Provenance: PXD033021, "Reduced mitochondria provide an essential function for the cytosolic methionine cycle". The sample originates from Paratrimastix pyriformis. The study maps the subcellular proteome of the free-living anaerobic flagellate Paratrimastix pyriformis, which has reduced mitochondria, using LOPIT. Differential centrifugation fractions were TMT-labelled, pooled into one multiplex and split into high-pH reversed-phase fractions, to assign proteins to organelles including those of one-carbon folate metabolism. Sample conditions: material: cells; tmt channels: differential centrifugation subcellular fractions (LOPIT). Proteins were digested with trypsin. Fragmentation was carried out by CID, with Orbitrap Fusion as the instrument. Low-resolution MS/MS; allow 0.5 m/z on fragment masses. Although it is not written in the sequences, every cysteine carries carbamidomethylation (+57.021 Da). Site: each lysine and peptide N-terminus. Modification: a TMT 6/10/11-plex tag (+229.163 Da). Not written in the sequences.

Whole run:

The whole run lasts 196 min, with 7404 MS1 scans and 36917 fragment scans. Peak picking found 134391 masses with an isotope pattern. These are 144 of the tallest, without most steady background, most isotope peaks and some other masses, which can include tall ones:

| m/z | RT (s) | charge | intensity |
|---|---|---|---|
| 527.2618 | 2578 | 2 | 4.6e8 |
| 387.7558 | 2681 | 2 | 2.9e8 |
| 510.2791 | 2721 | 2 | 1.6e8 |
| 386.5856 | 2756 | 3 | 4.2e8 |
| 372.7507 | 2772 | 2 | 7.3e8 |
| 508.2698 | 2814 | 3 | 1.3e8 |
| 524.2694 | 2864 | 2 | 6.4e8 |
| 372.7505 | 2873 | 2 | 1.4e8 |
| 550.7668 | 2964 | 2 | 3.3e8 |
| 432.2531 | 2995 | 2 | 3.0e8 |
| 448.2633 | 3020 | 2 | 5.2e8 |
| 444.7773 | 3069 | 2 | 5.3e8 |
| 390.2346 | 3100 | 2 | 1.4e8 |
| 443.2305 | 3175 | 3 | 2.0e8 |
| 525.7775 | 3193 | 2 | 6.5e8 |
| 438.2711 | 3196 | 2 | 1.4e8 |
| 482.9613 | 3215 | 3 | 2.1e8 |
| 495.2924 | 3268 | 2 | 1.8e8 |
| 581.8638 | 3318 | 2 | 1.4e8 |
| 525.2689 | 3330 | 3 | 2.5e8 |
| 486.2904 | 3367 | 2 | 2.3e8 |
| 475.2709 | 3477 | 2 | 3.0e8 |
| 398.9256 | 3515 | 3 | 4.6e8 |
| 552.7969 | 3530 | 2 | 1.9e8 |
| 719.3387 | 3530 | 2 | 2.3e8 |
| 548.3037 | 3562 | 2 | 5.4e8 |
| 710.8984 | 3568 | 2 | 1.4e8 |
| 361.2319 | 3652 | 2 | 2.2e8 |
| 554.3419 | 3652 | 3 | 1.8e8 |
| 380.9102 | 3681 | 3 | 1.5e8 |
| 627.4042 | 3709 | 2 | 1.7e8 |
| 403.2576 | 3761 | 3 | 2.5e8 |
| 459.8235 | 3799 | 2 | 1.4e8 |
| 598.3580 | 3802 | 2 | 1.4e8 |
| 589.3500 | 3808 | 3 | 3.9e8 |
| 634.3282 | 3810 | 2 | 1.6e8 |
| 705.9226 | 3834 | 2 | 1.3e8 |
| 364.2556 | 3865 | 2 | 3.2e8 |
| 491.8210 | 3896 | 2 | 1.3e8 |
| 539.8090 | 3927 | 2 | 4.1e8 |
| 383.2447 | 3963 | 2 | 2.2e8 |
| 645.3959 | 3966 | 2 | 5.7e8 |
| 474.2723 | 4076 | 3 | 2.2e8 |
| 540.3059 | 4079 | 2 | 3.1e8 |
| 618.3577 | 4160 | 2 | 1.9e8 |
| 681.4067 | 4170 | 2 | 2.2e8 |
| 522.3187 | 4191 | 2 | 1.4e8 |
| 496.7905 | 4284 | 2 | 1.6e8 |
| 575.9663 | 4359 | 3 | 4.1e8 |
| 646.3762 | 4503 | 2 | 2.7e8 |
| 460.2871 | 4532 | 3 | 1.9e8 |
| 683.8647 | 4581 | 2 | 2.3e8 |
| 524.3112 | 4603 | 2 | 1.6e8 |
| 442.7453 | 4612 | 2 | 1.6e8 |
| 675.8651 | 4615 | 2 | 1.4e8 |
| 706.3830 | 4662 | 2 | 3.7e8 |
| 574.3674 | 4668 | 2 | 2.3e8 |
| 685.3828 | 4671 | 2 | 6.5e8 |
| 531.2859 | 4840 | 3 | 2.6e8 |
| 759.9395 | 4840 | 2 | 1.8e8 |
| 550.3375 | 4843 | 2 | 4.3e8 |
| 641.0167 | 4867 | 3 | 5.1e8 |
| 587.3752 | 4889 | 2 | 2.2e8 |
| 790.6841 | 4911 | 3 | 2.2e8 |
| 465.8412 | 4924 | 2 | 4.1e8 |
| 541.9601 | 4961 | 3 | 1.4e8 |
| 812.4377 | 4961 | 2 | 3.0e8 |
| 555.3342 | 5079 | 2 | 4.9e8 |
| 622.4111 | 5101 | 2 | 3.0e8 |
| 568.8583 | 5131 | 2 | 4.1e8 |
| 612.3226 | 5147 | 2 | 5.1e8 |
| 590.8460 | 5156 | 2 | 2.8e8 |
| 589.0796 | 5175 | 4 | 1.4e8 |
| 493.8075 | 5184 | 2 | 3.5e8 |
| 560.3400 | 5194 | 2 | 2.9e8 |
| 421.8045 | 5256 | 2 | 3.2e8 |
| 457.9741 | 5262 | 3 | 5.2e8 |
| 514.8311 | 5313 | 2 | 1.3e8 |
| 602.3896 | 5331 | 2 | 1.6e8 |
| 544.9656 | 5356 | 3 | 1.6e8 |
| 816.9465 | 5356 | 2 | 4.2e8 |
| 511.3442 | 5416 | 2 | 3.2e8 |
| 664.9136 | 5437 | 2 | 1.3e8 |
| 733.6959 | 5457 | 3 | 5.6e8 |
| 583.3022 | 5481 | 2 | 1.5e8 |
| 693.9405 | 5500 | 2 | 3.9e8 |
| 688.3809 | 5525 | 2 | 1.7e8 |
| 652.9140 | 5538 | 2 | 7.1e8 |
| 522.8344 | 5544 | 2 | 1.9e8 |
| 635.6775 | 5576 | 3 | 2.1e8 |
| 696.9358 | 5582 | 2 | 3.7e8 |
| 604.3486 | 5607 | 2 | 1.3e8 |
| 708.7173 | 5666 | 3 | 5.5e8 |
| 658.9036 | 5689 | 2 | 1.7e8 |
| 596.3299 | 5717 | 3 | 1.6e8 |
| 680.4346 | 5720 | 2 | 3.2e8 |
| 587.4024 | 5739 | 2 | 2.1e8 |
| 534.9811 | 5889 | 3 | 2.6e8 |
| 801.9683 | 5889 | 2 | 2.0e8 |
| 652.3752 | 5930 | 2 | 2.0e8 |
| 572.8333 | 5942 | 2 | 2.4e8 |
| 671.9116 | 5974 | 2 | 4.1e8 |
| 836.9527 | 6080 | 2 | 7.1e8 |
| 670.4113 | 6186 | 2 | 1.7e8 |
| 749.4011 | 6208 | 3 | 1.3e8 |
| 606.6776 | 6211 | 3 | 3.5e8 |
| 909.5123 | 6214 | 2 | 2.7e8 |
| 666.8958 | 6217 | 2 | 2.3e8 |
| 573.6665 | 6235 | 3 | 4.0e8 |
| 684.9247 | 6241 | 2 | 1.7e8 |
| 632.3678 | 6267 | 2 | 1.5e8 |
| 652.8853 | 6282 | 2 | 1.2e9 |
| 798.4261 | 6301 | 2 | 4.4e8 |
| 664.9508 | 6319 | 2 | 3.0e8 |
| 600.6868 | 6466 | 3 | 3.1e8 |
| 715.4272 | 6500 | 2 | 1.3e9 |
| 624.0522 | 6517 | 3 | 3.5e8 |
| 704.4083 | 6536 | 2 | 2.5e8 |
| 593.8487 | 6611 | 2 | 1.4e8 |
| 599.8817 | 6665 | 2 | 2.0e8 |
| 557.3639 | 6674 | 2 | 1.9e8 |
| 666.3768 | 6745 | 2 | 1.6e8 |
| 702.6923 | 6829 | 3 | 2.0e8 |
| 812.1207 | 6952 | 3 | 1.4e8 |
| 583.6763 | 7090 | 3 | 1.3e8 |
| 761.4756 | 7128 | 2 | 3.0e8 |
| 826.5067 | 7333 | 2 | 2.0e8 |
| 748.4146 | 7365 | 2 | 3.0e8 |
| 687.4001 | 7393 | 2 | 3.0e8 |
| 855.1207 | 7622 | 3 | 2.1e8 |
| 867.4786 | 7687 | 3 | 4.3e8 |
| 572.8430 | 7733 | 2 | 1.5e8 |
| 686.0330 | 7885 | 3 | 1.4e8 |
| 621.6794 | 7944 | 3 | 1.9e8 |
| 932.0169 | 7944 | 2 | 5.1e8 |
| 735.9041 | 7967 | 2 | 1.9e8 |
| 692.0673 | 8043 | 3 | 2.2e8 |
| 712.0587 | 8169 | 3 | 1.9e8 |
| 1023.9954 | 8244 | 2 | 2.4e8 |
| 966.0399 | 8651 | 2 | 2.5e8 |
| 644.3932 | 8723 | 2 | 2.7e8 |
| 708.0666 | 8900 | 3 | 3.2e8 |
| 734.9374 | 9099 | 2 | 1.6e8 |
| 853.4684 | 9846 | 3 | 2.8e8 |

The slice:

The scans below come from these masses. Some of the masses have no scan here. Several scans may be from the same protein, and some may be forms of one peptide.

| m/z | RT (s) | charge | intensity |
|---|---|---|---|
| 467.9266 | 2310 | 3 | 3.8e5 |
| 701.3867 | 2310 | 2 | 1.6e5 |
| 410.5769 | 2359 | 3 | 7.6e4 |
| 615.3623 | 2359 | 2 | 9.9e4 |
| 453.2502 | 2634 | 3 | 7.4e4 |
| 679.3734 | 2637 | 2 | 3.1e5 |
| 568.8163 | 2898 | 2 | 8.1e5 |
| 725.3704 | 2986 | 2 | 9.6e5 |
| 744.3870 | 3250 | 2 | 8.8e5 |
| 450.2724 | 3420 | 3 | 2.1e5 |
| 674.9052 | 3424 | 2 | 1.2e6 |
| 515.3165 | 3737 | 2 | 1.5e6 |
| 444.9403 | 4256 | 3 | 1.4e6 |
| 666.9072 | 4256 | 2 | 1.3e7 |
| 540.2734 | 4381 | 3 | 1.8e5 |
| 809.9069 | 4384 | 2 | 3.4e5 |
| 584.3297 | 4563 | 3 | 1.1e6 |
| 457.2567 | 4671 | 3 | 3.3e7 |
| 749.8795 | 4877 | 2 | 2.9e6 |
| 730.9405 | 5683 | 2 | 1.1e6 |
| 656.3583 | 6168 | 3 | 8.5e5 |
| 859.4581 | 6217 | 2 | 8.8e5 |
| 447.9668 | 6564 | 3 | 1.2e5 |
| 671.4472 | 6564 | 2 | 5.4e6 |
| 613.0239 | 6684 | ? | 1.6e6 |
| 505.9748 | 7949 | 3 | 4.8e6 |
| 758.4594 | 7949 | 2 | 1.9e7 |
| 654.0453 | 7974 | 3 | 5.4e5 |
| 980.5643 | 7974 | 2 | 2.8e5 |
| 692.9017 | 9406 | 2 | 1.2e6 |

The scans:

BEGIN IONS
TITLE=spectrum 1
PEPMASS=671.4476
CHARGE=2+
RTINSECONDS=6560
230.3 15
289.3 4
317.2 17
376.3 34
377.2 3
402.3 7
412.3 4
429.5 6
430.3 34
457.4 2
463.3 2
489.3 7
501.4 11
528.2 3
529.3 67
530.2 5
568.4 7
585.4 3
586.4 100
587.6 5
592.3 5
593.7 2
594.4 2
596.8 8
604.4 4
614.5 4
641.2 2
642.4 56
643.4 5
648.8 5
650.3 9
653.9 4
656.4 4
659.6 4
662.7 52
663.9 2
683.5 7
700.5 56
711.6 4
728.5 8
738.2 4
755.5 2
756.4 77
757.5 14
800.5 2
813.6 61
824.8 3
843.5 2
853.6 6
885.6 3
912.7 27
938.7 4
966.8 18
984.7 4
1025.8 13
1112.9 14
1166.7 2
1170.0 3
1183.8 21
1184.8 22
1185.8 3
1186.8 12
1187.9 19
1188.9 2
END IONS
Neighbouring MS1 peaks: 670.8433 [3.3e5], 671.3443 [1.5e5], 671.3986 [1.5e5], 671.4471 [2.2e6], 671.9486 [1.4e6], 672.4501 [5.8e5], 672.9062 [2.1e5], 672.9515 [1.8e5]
Annotated peaks:
- y(1) +K, 376.3
- y(2) +L, 489.3
- y(3) +P, 586.4
- y(4) +N, 700.5
- y(5) +L, 813.6
- y(6) +V, 912.7
- y(7) +L, 1025.8
- b(1) +S, 317.2
- b(2) +L, 430.3
- b(3) +V, 529.3
- b(4) +L, 642.4
- b(5) +N, 756.4
- b(6) +P, 853.6
- b(7) +L, 966.8
- y(3)-H2O, 568.4
- y(4)-NH3, 683.5
- b(2)-H2O, 412.3
- a(1), 289.3
- a(2), 402.3
- a(3), 501.4
- a(4), 614.5
- a(5), 728.5
- a(7), 938.7
- precursor-H2O²⁺, 662.7
- y(1) M+1, 377.2
- b(3) M+1, 530.2
- y(3) M+1, 587.6
- b(4) M+1, 643.4
- b(5) M+1, 757.5
Top candidate: SLVLNPLK (confidence 0.99)
Protein: Transmembrane 9 superfamily member (PAPYR_9107, A0ABQ8U9B9)

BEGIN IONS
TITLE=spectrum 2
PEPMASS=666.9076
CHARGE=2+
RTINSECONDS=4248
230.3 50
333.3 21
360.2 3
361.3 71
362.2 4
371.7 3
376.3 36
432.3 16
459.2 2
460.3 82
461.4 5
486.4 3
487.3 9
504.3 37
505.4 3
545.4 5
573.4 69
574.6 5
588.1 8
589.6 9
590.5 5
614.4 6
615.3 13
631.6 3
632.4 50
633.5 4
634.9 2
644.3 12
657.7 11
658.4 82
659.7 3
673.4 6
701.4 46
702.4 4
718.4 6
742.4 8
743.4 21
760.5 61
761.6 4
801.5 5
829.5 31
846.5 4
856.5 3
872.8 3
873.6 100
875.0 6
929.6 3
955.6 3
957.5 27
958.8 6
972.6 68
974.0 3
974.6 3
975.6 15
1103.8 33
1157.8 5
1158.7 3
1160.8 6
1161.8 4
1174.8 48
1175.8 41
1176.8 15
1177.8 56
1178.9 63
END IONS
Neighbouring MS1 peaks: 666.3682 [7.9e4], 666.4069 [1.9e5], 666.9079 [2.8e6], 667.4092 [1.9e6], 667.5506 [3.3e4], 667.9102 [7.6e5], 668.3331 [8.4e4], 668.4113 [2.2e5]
Annotated peaks:
- y(1) +K, 376.3
- y(2) +Q, 504.3
- y(3) +Q, 632.4
- y(4) +Q, 760.5
- y(5) +L, 873.6
- y(6) +V, 972.6
- b(1) +M, 361.3
- b(2) +V, 460.3
- b(3) +L, 573.4
- b(4) +Q, 701.4
- b(5) +Q, 829.5
- b(6) +Q, 957.5
- y(2)-H2O, 486.4
- y(3)-H2O, 614.4
- y(3)-NH3, 615.3
- y(4)-NH3, 743.4
- y(5)-NH3, 856.5
- y(6)-NH3, 955.6
- a(1), 333.3
- a(2), 432.3
- a(3), 545.4
- a(5), 801.5
- a(6), 929.6
- y(2)-NH3 or y(6)²⁺, 487.3
- precursor-H2O²⁺, 657.7
- b(1) M+1, 362.2
- b(2) M+1, 461.4
- y(2) M+1, 505.4
- b(3) M+1, 574.6
- y(3) M+1, 633.5
- b(4) M+1, 702.4
- y(4) M+1, 761.6
Top candidate: MVLQQQK (confidence 0.99)
Protein: V-type proton ATPase subunit D 1 (PAPYR_7189, A0ABQ8UDL9)

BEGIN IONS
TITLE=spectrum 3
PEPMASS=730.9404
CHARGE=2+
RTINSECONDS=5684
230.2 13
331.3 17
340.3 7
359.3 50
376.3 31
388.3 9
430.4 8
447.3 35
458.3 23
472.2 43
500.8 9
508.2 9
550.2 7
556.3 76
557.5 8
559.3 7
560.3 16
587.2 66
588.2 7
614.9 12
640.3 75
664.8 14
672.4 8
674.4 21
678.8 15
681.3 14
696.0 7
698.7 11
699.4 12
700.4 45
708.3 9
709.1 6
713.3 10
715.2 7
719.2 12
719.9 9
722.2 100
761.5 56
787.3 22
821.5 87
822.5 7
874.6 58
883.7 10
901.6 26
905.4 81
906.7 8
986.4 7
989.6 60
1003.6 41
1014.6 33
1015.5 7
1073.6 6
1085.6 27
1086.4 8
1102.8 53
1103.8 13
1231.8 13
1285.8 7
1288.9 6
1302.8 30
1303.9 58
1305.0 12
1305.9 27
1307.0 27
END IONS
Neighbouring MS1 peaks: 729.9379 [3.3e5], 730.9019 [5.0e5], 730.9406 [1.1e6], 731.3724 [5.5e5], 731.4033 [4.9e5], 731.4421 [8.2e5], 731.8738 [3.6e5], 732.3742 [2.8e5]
Annotated peaks:
- y(1) +K, 376.3
- y(2) +A, 447.3
- y(3) +L, 560.3
- y(4) +N, 674.4
- y(5) +S, 761.5
- y(6) +L, 874.6
- y(7) +E, 1003.6
- y(8) +V, 1102.8
- b(1) +E, 359.3
- b(2) +V, 458.3
- b(3) +E, 587.2
- b(4) +L, 700.4
- b(5) +S, 787.3
- b(6) +N, 901.6
- b(7) +L, 1014.6
- b(8) +A, 1085.6
- a(1), 331.3
- a(3), 559.3
- precursor-H2O²⁺, 722.2
- b(3) M+1, 588.2
- b(7) M+1, 1015.5
- b(8) M+1, 1086.4
- y(8) M+1, 1103.8
Top candidate: EVELSNLAK (confidence 0.99)
Protein: Uncharacterized protein (PAPYR_629, A0ABQ8UZ27)

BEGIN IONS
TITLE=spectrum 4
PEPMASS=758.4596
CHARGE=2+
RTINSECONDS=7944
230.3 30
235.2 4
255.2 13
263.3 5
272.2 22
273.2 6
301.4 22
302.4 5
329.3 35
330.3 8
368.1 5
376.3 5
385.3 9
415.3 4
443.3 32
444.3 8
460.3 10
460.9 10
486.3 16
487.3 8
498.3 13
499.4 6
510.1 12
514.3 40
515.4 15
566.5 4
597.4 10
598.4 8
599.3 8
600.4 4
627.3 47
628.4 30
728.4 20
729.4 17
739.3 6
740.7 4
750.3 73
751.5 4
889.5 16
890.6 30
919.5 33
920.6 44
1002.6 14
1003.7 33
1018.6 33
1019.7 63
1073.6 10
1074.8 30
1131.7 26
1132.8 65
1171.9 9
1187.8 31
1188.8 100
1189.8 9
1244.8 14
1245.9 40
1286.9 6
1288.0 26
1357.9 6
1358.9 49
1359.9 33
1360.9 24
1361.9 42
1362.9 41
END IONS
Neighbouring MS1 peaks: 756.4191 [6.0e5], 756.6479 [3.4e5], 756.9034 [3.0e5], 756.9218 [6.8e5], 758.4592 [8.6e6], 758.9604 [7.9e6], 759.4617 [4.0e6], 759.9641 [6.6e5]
Annotated peaks:
- y(2) +PR, 272.2
- y(3) +I, 385.3
- y(4) +I, 498.3
- y(5) +V, 597.4
- y(7) +EY, 889.5
- y(8) +L, 1002.6
- y(9) +A, 1073.6
- y(10) +N, 1187.8
- b(1) +V, 329.3
- b(2) +N, 443.3
- b(3) +A, 514.3
- b(4) +L, 627.3
- b(6) +EY, 919.5
- b(7) +V, 1018.6
- b(8) +I, 1131.7
- b(9) +I, 1244.8
- y(2)-NH3, 255.2
- y(3)-NH3, 368.1
- b(5)-NH3, 739.3
- a(1), 301.4
- a(2), 415.3
- a(3), 486.3
- a(4), 599.3
- precursor-NH3²⁺, 750.3
- b(2) M+1, 444.3
- y(4) M+1, 499.4
- b(3) M+1, 515.4
Top candidate: VNALEYVIIPR (confidence 0.99)
Protein: V-type proton ATPase subunit D 1 (PAPYR_7189, A0ABQ8UDL9)

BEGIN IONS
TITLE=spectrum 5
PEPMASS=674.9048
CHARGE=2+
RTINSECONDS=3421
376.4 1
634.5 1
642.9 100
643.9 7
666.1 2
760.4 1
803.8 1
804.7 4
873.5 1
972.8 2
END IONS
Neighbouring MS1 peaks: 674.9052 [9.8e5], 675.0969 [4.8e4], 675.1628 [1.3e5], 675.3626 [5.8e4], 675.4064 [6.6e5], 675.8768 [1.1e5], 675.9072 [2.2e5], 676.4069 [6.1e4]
Annotated peaks:
- y(1) +K, 376.4
- precursor-H2O²⁺, 666.1
Top candidate: M(+15.99)VLQQQK (confidence 0.90)
Protein: V-type proton ATPase subunit D 1 (PAPYR_7189, A0ABQ8UDL9)

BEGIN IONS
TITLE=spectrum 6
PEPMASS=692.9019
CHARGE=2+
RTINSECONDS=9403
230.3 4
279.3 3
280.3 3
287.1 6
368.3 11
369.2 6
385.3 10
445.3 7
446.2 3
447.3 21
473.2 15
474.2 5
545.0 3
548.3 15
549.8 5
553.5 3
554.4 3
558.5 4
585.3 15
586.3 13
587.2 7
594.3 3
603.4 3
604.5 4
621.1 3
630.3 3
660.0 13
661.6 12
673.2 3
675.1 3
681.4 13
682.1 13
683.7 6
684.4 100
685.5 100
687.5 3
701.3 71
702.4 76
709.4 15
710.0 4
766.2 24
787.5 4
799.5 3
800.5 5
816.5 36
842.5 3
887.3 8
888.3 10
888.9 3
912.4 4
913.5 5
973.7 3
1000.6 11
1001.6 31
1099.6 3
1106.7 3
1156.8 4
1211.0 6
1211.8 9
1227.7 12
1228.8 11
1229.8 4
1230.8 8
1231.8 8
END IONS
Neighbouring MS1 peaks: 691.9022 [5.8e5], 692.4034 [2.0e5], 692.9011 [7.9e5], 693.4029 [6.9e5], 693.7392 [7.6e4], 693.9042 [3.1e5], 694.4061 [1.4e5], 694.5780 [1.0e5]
Annotated peaks:
- y(3) +PLR, 385.3
- y(5) +WI, 684.4
- y(6) +D, 799.5
- y(7) +L, 912.4
- y(8)²⁺ +W, 549.8
- b(1) +G, 287.1
- b(2) +W, 473.2
- b(4) +LD, 701.3
- b(5) +W, 887.3
- b(6) +I, 1000.6
- y(3)-NH3, 368.3
- a(2), 445.3
- a(3), 558.5
- b(2) M+1, 474.2
Top candidate: GWLDWIPLR (confidence 0.99)
Protein: Transmembrane 9 superfamily member (PAPYR_9107, A0ABQ8U9B9)

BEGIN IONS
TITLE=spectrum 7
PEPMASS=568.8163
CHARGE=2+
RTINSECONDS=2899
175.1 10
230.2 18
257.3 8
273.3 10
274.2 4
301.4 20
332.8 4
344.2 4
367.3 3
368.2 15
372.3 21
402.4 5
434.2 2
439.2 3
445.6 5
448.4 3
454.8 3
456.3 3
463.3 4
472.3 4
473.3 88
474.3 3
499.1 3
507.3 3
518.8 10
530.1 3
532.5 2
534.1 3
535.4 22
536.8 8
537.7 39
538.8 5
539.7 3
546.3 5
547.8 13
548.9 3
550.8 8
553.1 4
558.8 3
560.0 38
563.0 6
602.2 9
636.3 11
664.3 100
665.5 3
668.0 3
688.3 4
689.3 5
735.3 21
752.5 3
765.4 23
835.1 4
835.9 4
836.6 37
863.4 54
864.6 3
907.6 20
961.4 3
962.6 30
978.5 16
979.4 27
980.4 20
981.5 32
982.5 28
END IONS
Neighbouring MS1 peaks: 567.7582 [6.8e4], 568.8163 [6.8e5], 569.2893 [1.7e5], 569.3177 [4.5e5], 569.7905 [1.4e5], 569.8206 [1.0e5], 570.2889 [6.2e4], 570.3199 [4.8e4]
Annotated peaks:
- y(1) +R, 175.1
- y(3) +QV, 402.4
- y(4) +A, 473.3
- y(5) +E, 602.2
- y(6) +Y, 765.4
- y(7) +A, 836.6
- b(1) +A, 301.4
- b(2) +A, 372.3
- b(3) +Y, 535.4
- b(4) +E, 664.3
- b(5) +A, 735.3
- b(6) +Q, 863.4
- b(7) +V, 962.6
- y(2)-NH3, 257.3
- y(4)-NH3, 456.3
- a(1), 273.3
- a(2), 344.2
- a(3), 507.3
- a(4), 636.3
- precursor-H2O²⁺, 560.0
- y(4) M+1, 474.3
- b(4) M+1, 665.5
- b(6) M+1, 864.6
Top candidate: AAYEAQVR (confidence 0.99)
Protein: Uncharacterized protein (PAPYR_629, A0ABQ8UZ27)

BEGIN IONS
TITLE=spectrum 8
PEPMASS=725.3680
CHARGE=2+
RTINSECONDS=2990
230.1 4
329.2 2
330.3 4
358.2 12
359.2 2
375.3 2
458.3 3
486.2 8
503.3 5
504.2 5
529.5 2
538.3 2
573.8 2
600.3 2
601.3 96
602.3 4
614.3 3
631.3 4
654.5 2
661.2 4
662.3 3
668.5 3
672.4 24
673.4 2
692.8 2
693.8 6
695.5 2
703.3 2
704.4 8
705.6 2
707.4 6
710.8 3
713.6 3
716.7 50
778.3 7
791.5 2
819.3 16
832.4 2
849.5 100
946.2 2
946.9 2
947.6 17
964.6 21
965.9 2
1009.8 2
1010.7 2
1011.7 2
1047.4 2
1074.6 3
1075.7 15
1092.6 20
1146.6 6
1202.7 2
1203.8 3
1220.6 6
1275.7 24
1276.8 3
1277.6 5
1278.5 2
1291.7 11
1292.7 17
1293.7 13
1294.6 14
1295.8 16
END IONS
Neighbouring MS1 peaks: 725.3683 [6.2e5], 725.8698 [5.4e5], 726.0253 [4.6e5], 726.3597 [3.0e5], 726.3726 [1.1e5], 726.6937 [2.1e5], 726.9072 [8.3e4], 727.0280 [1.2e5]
Annotated peaks:
- y(3) +AER, 375.3
- y(4) +Q, 503.3
- y(5) +Q, 631.3
- y(7) +AF, 849.5
- y(8) +D, 964.6
- y(9) +Q, 1092.6
- b(1) +Q, 358.2
- b(3) +QD, 601.3
- b(4) +A, 672.4
- b(5) +F, 819.3
- b(6) +Q, 947.6
- b(7) +Q, 1075.7
- b(8) +A, 1146.6
- b(9) +E, 1275.7
- y(5)-NH3, 614.3
- y(7)-NH3, 832.4
- y(9)-H2O, 1074.6
- b(4)-H2O, 654.5
- a(1), 330.3
- a(2), 458.3
- a(5), 791.5
- precursor-H2O²⁺, 716.7
- b(1) M+1, 359.2
- b(3) M+1, 602.3
- b(4) M+1, 673.4
- b(9) M+1, 1276.8
Top candidate: QQDAFQQAER (confidence 0.99)
Protein: Uncharacterized protein (PAPYR_629, A0ABQ8UZ27)

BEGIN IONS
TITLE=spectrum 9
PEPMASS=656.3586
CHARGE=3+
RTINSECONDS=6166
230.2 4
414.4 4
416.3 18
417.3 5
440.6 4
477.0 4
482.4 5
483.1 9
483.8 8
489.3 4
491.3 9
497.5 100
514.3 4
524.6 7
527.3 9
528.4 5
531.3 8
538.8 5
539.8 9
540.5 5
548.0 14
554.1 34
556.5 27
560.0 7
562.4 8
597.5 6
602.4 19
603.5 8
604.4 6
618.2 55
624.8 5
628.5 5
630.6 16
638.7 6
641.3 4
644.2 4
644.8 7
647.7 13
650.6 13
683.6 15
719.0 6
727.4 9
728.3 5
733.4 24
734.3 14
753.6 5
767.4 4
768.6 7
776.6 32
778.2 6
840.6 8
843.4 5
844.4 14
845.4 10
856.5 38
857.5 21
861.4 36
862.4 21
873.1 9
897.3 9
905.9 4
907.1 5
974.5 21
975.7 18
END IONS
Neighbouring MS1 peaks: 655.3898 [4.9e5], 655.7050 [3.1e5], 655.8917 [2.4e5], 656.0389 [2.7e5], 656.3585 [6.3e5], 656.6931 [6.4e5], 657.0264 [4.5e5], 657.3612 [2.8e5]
Annotated peaks:
- y(3) +QLR, 416.3
- y(4) +D, 531.3
- y(5) +A, 602.4
- y(6) +M, 733.4
- y(7) +Q, 861.4
- y(8) +L, 974.5
- b(3) +ALL, 527.3
- b(5) +EA, 727.4
- b(6) +E, 856.5
- b(7)²⁺ +H, 497.5
- b(8)²⁺ +L, 554.1
- b(9)²⁺ +Q, 618.2
- b(10)²⁺ +M, 683.6
- b(11)²⁺ +A, 719.0
- b(12)²⁺ +D, 776.6
- b(13)²⁺ +Q, 840.6
- b(14)²⁺ +L, 897.3
- y(7)-H2O, 843.4
- y(7)-NH3, 844.4
- a(4), 628.5
- y(9)²⁺ or y(14)³⁺, 556.5
- precursor-H2O³⁺, 650.6
- y(3) M+1, 417.3
- y(5) M+1, 603.5
- b(5) M+1, 728.3
- y(6) M+1, 734.3
- b(6) M+1, 857.5
- y(7) M+1, 862.4
Top candidate: ALLEAEHLQMADQLR (confidence 0.99)
Protein: Uncharacterized protein (PAPYR_629, A0ABQ8UZ27)

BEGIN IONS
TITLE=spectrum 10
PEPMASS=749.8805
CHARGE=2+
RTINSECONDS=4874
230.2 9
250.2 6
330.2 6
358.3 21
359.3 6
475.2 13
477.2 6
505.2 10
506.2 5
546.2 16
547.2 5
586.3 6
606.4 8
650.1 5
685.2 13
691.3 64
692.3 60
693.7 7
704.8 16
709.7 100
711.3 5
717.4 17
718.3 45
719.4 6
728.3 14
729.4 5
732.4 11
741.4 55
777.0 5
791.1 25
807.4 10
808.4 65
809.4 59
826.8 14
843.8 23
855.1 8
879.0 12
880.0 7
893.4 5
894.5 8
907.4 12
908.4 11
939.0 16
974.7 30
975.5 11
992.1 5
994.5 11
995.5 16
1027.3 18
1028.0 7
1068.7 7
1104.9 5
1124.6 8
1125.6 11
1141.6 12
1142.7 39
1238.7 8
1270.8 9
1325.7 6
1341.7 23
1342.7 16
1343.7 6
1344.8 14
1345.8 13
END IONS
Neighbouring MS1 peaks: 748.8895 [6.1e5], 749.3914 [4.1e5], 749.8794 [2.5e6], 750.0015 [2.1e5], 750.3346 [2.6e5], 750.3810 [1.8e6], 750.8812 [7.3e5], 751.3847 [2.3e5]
Annotated peaks:
- y(6), 691.3
- y(8) +SD, 893.4
- y(9) +T, 994.5
- y(10) +F, 1141.6
- b(1) +Q, 358.3
- b(2) +F, 505.2
- b(3) +T, 606.4
- b(5) +SD, 808.4
- b(6) +V, 907.4
- b(8) +CG, 1124.6
- a(1), 330.2
- a(2), 477.2
- b(1) M+1, 359.3
Top candidate: QFTSDVCGLSR (confidence 0.99)
Protein: Transmembrane 9 superfamily member (PAPYR_9107, A0ABQ8U9B9)

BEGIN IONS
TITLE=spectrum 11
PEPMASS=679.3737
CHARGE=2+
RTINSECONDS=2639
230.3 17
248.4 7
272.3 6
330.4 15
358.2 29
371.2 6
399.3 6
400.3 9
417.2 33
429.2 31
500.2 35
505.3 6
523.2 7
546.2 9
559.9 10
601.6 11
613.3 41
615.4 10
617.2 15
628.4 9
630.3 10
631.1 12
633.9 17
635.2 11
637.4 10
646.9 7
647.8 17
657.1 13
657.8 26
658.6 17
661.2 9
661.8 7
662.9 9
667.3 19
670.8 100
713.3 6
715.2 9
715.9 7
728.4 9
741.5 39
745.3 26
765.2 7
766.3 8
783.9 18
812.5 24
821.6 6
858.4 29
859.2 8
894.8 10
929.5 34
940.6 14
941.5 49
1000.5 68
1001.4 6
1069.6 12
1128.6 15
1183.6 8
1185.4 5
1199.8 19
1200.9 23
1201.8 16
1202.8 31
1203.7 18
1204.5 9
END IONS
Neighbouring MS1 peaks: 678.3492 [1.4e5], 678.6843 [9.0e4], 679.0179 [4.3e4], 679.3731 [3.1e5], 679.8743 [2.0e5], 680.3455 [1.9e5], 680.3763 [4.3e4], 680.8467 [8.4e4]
Annotated peaks:
- y(3) +QNR, 417.2
- y(4) +E, 546.2
- y(5) +A, 617.2
- y(6) +Q, 745.3
- y(7) +L, 858.4
- y(8) +A, 929.5
- y(9) +A, 1000.5
- b(1) +Q, 358.2
- b(2) +A, 429.2
- b(3) +A, 500.2
- b(4) +L, 613.3
- b(5) +Q, 741.5
- b(6) +A, 812.5
- b(7) +E, 941.5
- b(8) +Q, 1069.6
- b(9) +N, 1183.6
- y(3)-H2O, 399.3
- a(1), 330.4
- precursor-H2O²⁺, 670.8
- y(7) M+1, 859.2
- y(9) M+1, 1001.4
Top candidate: QAALQAEQNR (confidence 0.99)
Protein: Uncharacterized protein (PAPYR_629, A0ABQ8UZ27)

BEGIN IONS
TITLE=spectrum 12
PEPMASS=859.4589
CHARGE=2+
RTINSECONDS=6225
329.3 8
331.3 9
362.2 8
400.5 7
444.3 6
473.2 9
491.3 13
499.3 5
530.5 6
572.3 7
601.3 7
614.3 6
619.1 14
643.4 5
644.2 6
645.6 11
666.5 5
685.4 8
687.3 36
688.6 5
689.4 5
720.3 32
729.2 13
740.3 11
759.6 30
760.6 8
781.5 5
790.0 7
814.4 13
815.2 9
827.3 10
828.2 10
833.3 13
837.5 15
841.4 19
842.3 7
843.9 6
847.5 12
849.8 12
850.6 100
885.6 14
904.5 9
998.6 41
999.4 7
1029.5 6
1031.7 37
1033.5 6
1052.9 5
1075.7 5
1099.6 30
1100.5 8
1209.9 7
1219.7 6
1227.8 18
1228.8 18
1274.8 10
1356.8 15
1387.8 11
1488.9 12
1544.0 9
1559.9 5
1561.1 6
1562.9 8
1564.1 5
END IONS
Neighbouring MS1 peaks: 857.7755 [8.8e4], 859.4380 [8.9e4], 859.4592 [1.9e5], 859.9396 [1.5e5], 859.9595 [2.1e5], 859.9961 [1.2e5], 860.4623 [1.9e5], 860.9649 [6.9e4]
Annotated peaks:
- y(8), 1031.7
- y(10) +QD, 1274.8
- y(11) +L, 1387.8
- b(1) +T, 331.3
- b(2) +L, 444.3
- b(3) +Q, 572.3
- b(4) +D, 687.3
- b(11), 1544.0
- y(3)-NH3, 473.2
- y(4)-NH3, 601.3
- y(7)-H2O, 885.6
- precursor-H2O²⁺, 850.6
Top candidate: TLQDQLTAQWER (confidence 0.99)
Protein: Uncharacterized protein (PAPYR_629, A0ABQ8UZ27)

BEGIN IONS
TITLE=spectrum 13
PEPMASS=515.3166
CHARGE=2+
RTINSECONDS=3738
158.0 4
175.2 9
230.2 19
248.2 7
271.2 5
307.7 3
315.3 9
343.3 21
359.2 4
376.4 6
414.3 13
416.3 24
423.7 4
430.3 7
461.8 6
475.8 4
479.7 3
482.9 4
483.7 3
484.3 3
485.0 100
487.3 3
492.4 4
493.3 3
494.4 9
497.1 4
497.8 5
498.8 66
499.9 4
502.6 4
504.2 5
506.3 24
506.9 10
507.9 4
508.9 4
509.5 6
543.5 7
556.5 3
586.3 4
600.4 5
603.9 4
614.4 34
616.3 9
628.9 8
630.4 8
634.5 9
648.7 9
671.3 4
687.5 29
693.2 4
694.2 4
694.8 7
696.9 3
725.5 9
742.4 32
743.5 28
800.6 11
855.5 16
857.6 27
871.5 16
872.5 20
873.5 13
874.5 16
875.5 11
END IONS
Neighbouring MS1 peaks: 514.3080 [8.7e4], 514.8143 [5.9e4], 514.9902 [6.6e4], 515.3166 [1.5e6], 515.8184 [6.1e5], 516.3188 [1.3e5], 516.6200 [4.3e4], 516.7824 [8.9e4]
Annotated peaks:
- y(1) +R, 175.2
- y(3) +QL, 416.3
- y(5) +AE, 616.3
- b(1) +L, 343.3
- b(2) +A, 414.3
- b(4) +AE, 614.4
- b(5) +Q, 742.4
- b(6) +L, 855.5
- y(2)-NH3, 271.2
- b(5)-NH3, 725.5
- a(1), 315.3
- precursor-H2O²⁺, 506.3
Top candidate: LAAEQLR (confidence 0.75)
Protein: Uncharacterized protein (PAPYR_629, A0ABQ8UZ27), if the peptide is right

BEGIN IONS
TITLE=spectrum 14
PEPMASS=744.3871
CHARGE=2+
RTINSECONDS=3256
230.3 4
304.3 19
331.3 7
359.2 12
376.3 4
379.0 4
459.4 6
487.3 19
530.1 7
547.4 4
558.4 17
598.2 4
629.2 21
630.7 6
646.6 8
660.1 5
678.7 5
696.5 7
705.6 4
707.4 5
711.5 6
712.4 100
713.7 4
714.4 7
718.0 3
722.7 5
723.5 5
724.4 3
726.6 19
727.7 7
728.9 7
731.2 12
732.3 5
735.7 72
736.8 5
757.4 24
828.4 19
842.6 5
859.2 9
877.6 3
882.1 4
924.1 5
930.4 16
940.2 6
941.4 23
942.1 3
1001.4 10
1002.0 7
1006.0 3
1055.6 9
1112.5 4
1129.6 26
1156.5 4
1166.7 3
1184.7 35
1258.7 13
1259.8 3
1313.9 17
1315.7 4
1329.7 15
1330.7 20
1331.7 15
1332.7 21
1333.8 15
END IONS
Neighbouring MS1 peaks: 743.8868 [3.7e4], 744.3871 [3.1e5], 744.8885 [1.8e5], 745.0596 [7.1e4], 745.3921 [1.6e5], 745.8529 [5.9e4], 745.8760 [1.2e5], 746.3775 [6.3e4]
Annotated peaks:
- y(2) +ER, 304.3
- y(4) +NE, 547.4
- y(6) +AL, 731.2
- y(7) +Q, 859.2
- y(8) +A, 930.4
- y(9) +A, 1001.4
- y(10) +Q, 1129.6
- b(1) +E, 359.2
- b(2) +Q, 487.3
- b(3) +A, 558.4
- b(4) +A, 629.2
- b(5) +Q, 757.4
- b(6) +A, 828.4
- b(7) +L, 941.4
- b(8) +N, 1055.6
- b(9) +E, 1184.7
- b(10) +E, 1313.9
- y(6)-NH3, 714.4
- y(10)-NH3, 1112.5
- b(9)-H2O, 1166.7
- a(2), 459.4
- a(9), 1156.5
- precursor-H2O²⁺, 735.7
- y(6) M+1, 732.3
Top candidate: EQAAQALNEER (confidence 0.99)
Protein: Uncharacterized protein (PAPYR_629, A0ABQ8UZ27)

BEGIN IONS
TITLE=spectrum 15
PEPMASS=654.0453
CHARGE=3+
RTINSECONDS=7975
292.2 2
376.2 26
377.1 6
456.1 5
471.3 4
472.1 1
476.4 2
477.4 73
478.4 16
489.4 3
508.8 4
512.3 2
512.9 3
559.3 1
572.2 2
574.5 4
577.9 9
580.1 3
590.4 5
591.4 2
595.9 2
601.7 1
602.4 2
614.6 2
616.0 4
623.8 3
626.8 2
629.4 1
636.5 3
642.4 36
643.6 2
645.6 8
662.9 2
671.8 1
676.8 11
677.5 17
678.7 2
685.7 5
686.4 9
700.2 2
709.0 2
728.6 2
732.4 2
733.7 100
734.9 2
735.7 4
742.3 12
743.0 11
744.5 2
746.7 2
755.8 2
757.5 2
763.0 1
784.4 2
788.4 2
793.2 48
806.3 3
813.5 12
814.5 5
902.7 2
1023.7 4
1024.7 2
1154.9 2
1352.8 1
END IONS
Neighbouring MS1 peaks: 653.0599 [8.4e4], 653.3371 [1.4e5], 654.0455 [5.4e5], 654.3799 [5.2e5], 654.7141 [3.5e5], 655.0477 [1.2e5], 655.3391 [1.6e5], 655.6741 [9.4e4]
Annotated peaks:
- y(1) +K, 376.2
- y(2) +T, 477.4
- y(3) +I, 590.4
- y(4) +S, 677.5
- y(8)²⁺, 574.5
- b(3) +LND, 572.2
- b(5) +QL, 813.5
- b(7) +PL, 1023.7
- b(7)²⁺, 512.3
- b(8)²⁺ +M, 577.9
- b(9)²⁺ +E, 642.4
- b(11)²⁺ +SI, 742.3
- b(12)²⁺ +T, 793.2
- y(5)-H2O, 788.4
- b(10)-H2O²⁺, 676.8
- b(11)-H2O²⁺, 733.7
- y(1) M+1, 377.1
- y(2) M+1, 478.4
- y(3) M+1, 591.4
- b(5) M+1, 814.5
- b(7) M+1, 1024.7
Top candidate: LNDQLPLMESITK (confidence 0.99)
Protein: Uncharacterized protein (PAPYR_629, A0ABQ8UZ27)

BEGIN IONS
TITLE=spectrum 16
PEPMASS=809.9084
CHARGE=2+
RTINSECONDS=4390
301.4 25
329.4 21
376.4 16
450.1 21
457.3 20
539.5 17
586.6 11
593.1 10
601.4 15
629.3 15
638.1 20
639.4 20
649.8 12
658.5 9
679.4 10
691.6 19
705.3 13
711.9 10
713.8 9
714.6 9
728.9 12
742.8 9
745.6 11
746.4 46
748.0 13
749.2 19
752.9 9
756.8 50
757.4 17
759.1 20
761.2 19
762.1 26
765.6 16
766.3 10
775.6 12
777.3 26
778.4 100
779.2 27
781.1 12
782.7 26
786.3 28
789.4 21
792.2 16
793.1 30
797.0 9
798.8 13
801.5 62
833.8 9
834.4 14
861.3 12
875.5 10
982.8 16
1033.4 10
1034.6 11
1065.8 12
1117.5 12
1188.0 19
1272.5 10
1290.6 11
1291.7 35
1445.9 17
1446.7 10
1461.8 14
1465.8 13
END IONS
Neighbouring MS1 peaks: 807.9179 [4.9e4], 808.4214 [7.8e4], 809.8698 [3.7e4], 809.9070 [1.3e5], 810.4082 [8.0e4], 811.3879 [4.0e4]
Annotated peaks:
- y(6), 705.3
- y(9) +AEQ, 1033.4
- y(11) +QE, 1290.6
- b(1) +V, 329.4
- b(2) +Q, 457.3
- b(3) +E, 586.6
- b(5) +AE, 786.3
- b(4)-H2O, 639.4
- a(1), 301.4
Top candidate: VQEAEQMAAQER (confidence 0.98)
Protein: Uncharacterized protein (PAPYR_629, A0ABQ8UZ27)

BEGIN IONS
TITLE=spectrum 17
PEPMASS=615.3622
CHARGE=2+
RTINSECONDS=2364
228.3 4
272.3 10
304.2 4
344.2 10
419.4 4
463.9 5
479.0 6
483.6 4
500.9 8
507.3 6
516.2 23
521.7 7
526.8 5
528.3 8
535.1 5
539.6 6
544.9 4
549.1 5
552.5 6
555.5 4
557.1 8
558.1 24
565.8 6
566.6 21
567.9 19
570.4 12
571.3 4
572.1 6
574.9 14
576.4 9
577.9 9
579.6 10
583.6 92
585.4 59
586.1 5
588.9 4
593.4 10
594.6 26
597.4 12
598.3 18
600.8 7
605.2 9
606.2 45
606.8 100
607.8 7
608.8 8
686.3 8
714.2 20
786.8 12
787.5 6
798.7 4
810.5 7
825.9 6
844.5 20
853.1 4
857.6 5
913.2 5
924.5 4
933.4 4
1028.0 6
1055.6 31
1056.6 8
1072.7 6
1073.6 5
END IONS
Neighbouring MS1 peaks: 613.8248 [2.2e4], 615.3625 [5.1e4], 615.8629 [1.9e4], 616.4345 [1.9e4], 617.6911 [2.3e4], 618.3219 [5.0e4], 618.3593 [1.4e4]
Annotated peaks:
- y(2) +ER, 304.2
- y(4) +LV, 516.2
- y(7) +AQE, 844.5
- b(3) +RAQ, 585.4
- b(4) +E, 714.2
- b(7) +LVE, 1055.6
- b(5)-NH3, 810.5
- precursor-H2O²⁺, 606.8
- b(7) M+1, 1056.6
Top candidate: RAQELVER (confidence 0.90)
Protein: Uncharacterized protein (PAPYR_629, A0ABQ8UZ27)

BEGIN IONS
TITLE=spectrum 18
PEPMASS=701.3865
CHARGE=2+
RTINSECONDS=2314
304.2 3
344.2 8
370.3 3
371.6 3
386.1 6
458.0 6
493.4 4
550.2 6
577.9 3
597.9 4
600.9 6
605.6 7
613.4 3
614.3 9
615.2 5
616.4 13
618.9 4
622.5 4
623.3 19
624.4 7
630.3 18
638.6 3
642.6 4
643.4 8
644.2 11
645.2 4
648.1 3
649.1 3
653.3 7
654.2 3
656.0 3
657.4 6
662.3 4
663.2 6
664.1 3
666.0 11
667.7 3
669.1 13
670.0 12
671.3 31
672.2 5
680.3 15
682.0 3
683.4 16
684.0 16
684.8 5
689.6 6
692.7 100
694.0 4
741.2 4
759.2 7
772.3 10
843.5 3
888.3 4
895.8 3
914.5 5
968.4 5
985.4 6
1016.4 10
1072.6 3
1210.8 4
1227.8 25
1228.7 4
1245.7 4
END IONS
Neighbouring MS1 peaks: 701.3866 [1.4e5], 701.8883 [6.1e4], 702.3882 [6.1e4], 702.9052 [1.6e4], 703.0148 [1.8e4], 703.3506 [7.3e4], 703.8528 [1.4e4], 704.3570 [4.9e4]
Annotated peaks:
- y(2) +ER, 304.2
- y(6), 630.3
- y(7) +E, 759.2
- y(8) +E, 888.3
- y(9) +Q, 1016.4
- b(1) +R, 386.1
- b(3) +QE, 643.4
- b(4) +E, 772.3
- b(5) +A, 843.5
- b(6) +A, 914.5
- b(7) +A, 985.4
- b(9) +LE, 1227.8
- b(9)²⁺, 614.3
- b(7)-NH3, 968.4
- precursor-H2O²⁺, 692.7
- b(9) M+1, 1228.7
Top candidate: RQEEAAALER (confidence 0.99)
Protein: Uncharacterized protein (PAPYR_629, A0ABQ8UZ27)

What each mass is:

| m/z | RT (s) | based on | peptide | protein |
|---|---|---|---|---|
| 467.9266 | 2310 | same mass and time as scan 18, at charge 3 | RQEEAAALER | Uncharacterized protein (A0ABQ8UZ27) |
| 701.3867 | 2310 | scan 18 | RQEEAAALER | Uncharacterized protein (A0ABQ8UZ27) |
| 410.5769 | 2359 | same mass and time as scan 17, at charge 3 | RAQELVER | Uncharacterized protein (A0ABQ8UZ27) |
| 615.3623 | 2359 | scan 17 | RAQELVER | Uncharacterized protein (A0ABQ8UZ27) |
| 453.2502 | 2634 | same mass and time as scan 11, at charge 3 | QAALQAEQNR | Uncharacterized protein (A0ABQ8UZ27) |
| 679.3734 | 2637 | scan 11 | QAALQAEQNR | Uncharacterized protein (A0ABQ8UZ27) |
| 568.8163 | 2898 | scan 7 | AAYEAQVR | Uncharacterized protein (A0ABQ8UZ27) |
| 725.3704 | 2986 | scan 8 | QQDAFQQAER | Uncharacterized protein (A0ABQ8UZ27) |
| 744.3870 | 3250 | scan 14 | EQAAQALNEER | Uncharacterized protein (A0ABQ8UZ27) |
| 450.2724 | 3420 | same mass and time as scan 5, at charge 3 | M(+15.99)VLQQQK | V-type proton ATPase subunit D 1 (A0ABQ8UDL9) |
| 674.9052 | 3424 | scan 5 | M(+15.99)VLQQQK | V-type proton ATPase subunit D 1 (A0ABQ8UDL9) |
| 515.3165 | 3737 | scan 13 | LAAEQLR (uncertain) | Uncharacterized protein (A0ABQ8UZ27), if the peptide is right |
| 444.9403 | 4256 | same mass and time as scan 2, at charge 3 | MVLQQQK | V-type proton ATPase subunit D 1 (A0ABQ8UDL9) |
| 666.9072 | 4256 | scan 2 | MVLQQQK | V-type proton ATPase subunit D 1 (A0ABQ8UDL9) |
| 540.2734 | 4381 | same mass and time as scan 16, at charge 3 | VQEAEQMAAQER | Uncharacterized protein (A0ABQ8UZ27) |
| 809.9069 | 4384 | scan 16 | VQEAEQMAAQER | Uncharacterized protein (A0ABQ8UZ27) |
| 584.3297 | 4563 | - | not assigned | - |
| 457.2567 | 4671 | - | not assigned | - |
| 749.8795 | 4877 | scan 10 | QFTSDVCGLSR | Transmembrane 9 superfamily member (A0ABQ8U9B9) |
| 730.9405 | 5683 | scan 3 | EVELSNLAK | Uncharacterized protein (A0ABQ8UZ27) |
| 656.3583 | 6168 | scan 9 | ALLEAEHLQMADQLR | Uncharacterized protein (A0ABQ8UZ27) |
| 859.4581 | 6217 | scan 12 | TLQDQLTAQWER | Uncharacterized protein (A0ABQ8UZ27) |
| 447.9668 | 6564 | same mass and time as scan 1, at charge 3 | SLVLNPLK | Transmembrane 9 superfamily member (A0ABQ8U9B9) |
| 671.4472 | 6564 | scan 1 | SLVLNPLK | Transmembrane 9 superfamily member (A0ABQ8U9B9) |
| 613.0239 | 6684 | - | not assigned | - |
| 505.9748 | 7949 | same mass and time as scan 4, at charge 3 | VNALEYVIIPR | V-type proton ATPase subunit D 1 (A0ABQ8UDL9) |
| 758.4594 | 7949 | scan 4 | VNALEYVIIPR | V-type proton ATPase subunit D 1 (A0ABQ8UDL9) |
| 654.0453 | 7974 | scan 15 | LNDQLPLMESITK | Uncharacterized protein (A0ABQ8UZ27) |
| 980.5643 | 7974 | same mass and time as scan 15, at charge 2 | LNDQLPLMESITK | Uncharacterized protein (A0ABQ8UZ27) |
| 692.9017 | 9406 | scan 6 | GWLDWIPLR | Transmembrane 9 superfamily member (A0ABQ8U9B9) |

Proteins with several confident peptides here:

- Scans 1, 6 and 10: 3 peptides of Transmembrane 9 superfamily member (PAPYR_9107, A0ABQ8U9B9). These scans cover residues 218-228, 244-251 and 431-439 of its 804 residues.
- Scans 2, 4 and 5: 2 peptides of V-type proton ATPase subunit D 1 (PAPYR_7189, A0ABQ8UDL9). These scans cover residues 1-7 and 157-167 of its 243 residues.
- Scans 3, 7, 8, 9, 11, 12, 14, 15, 16, 17 and 18: 11 peptides of Uncharacterized protein (PAPYR_629, A0ABQ8UZ27). These scans cover residues 633-642, 661-668, 969-978, 1077-1088, 1130-1141, 1194-1204, 2271-2278, 3110-3119, 3131-3145, 3558-3570 and 3657-3665 of its 3689 residues. Scan 13 may belong here too.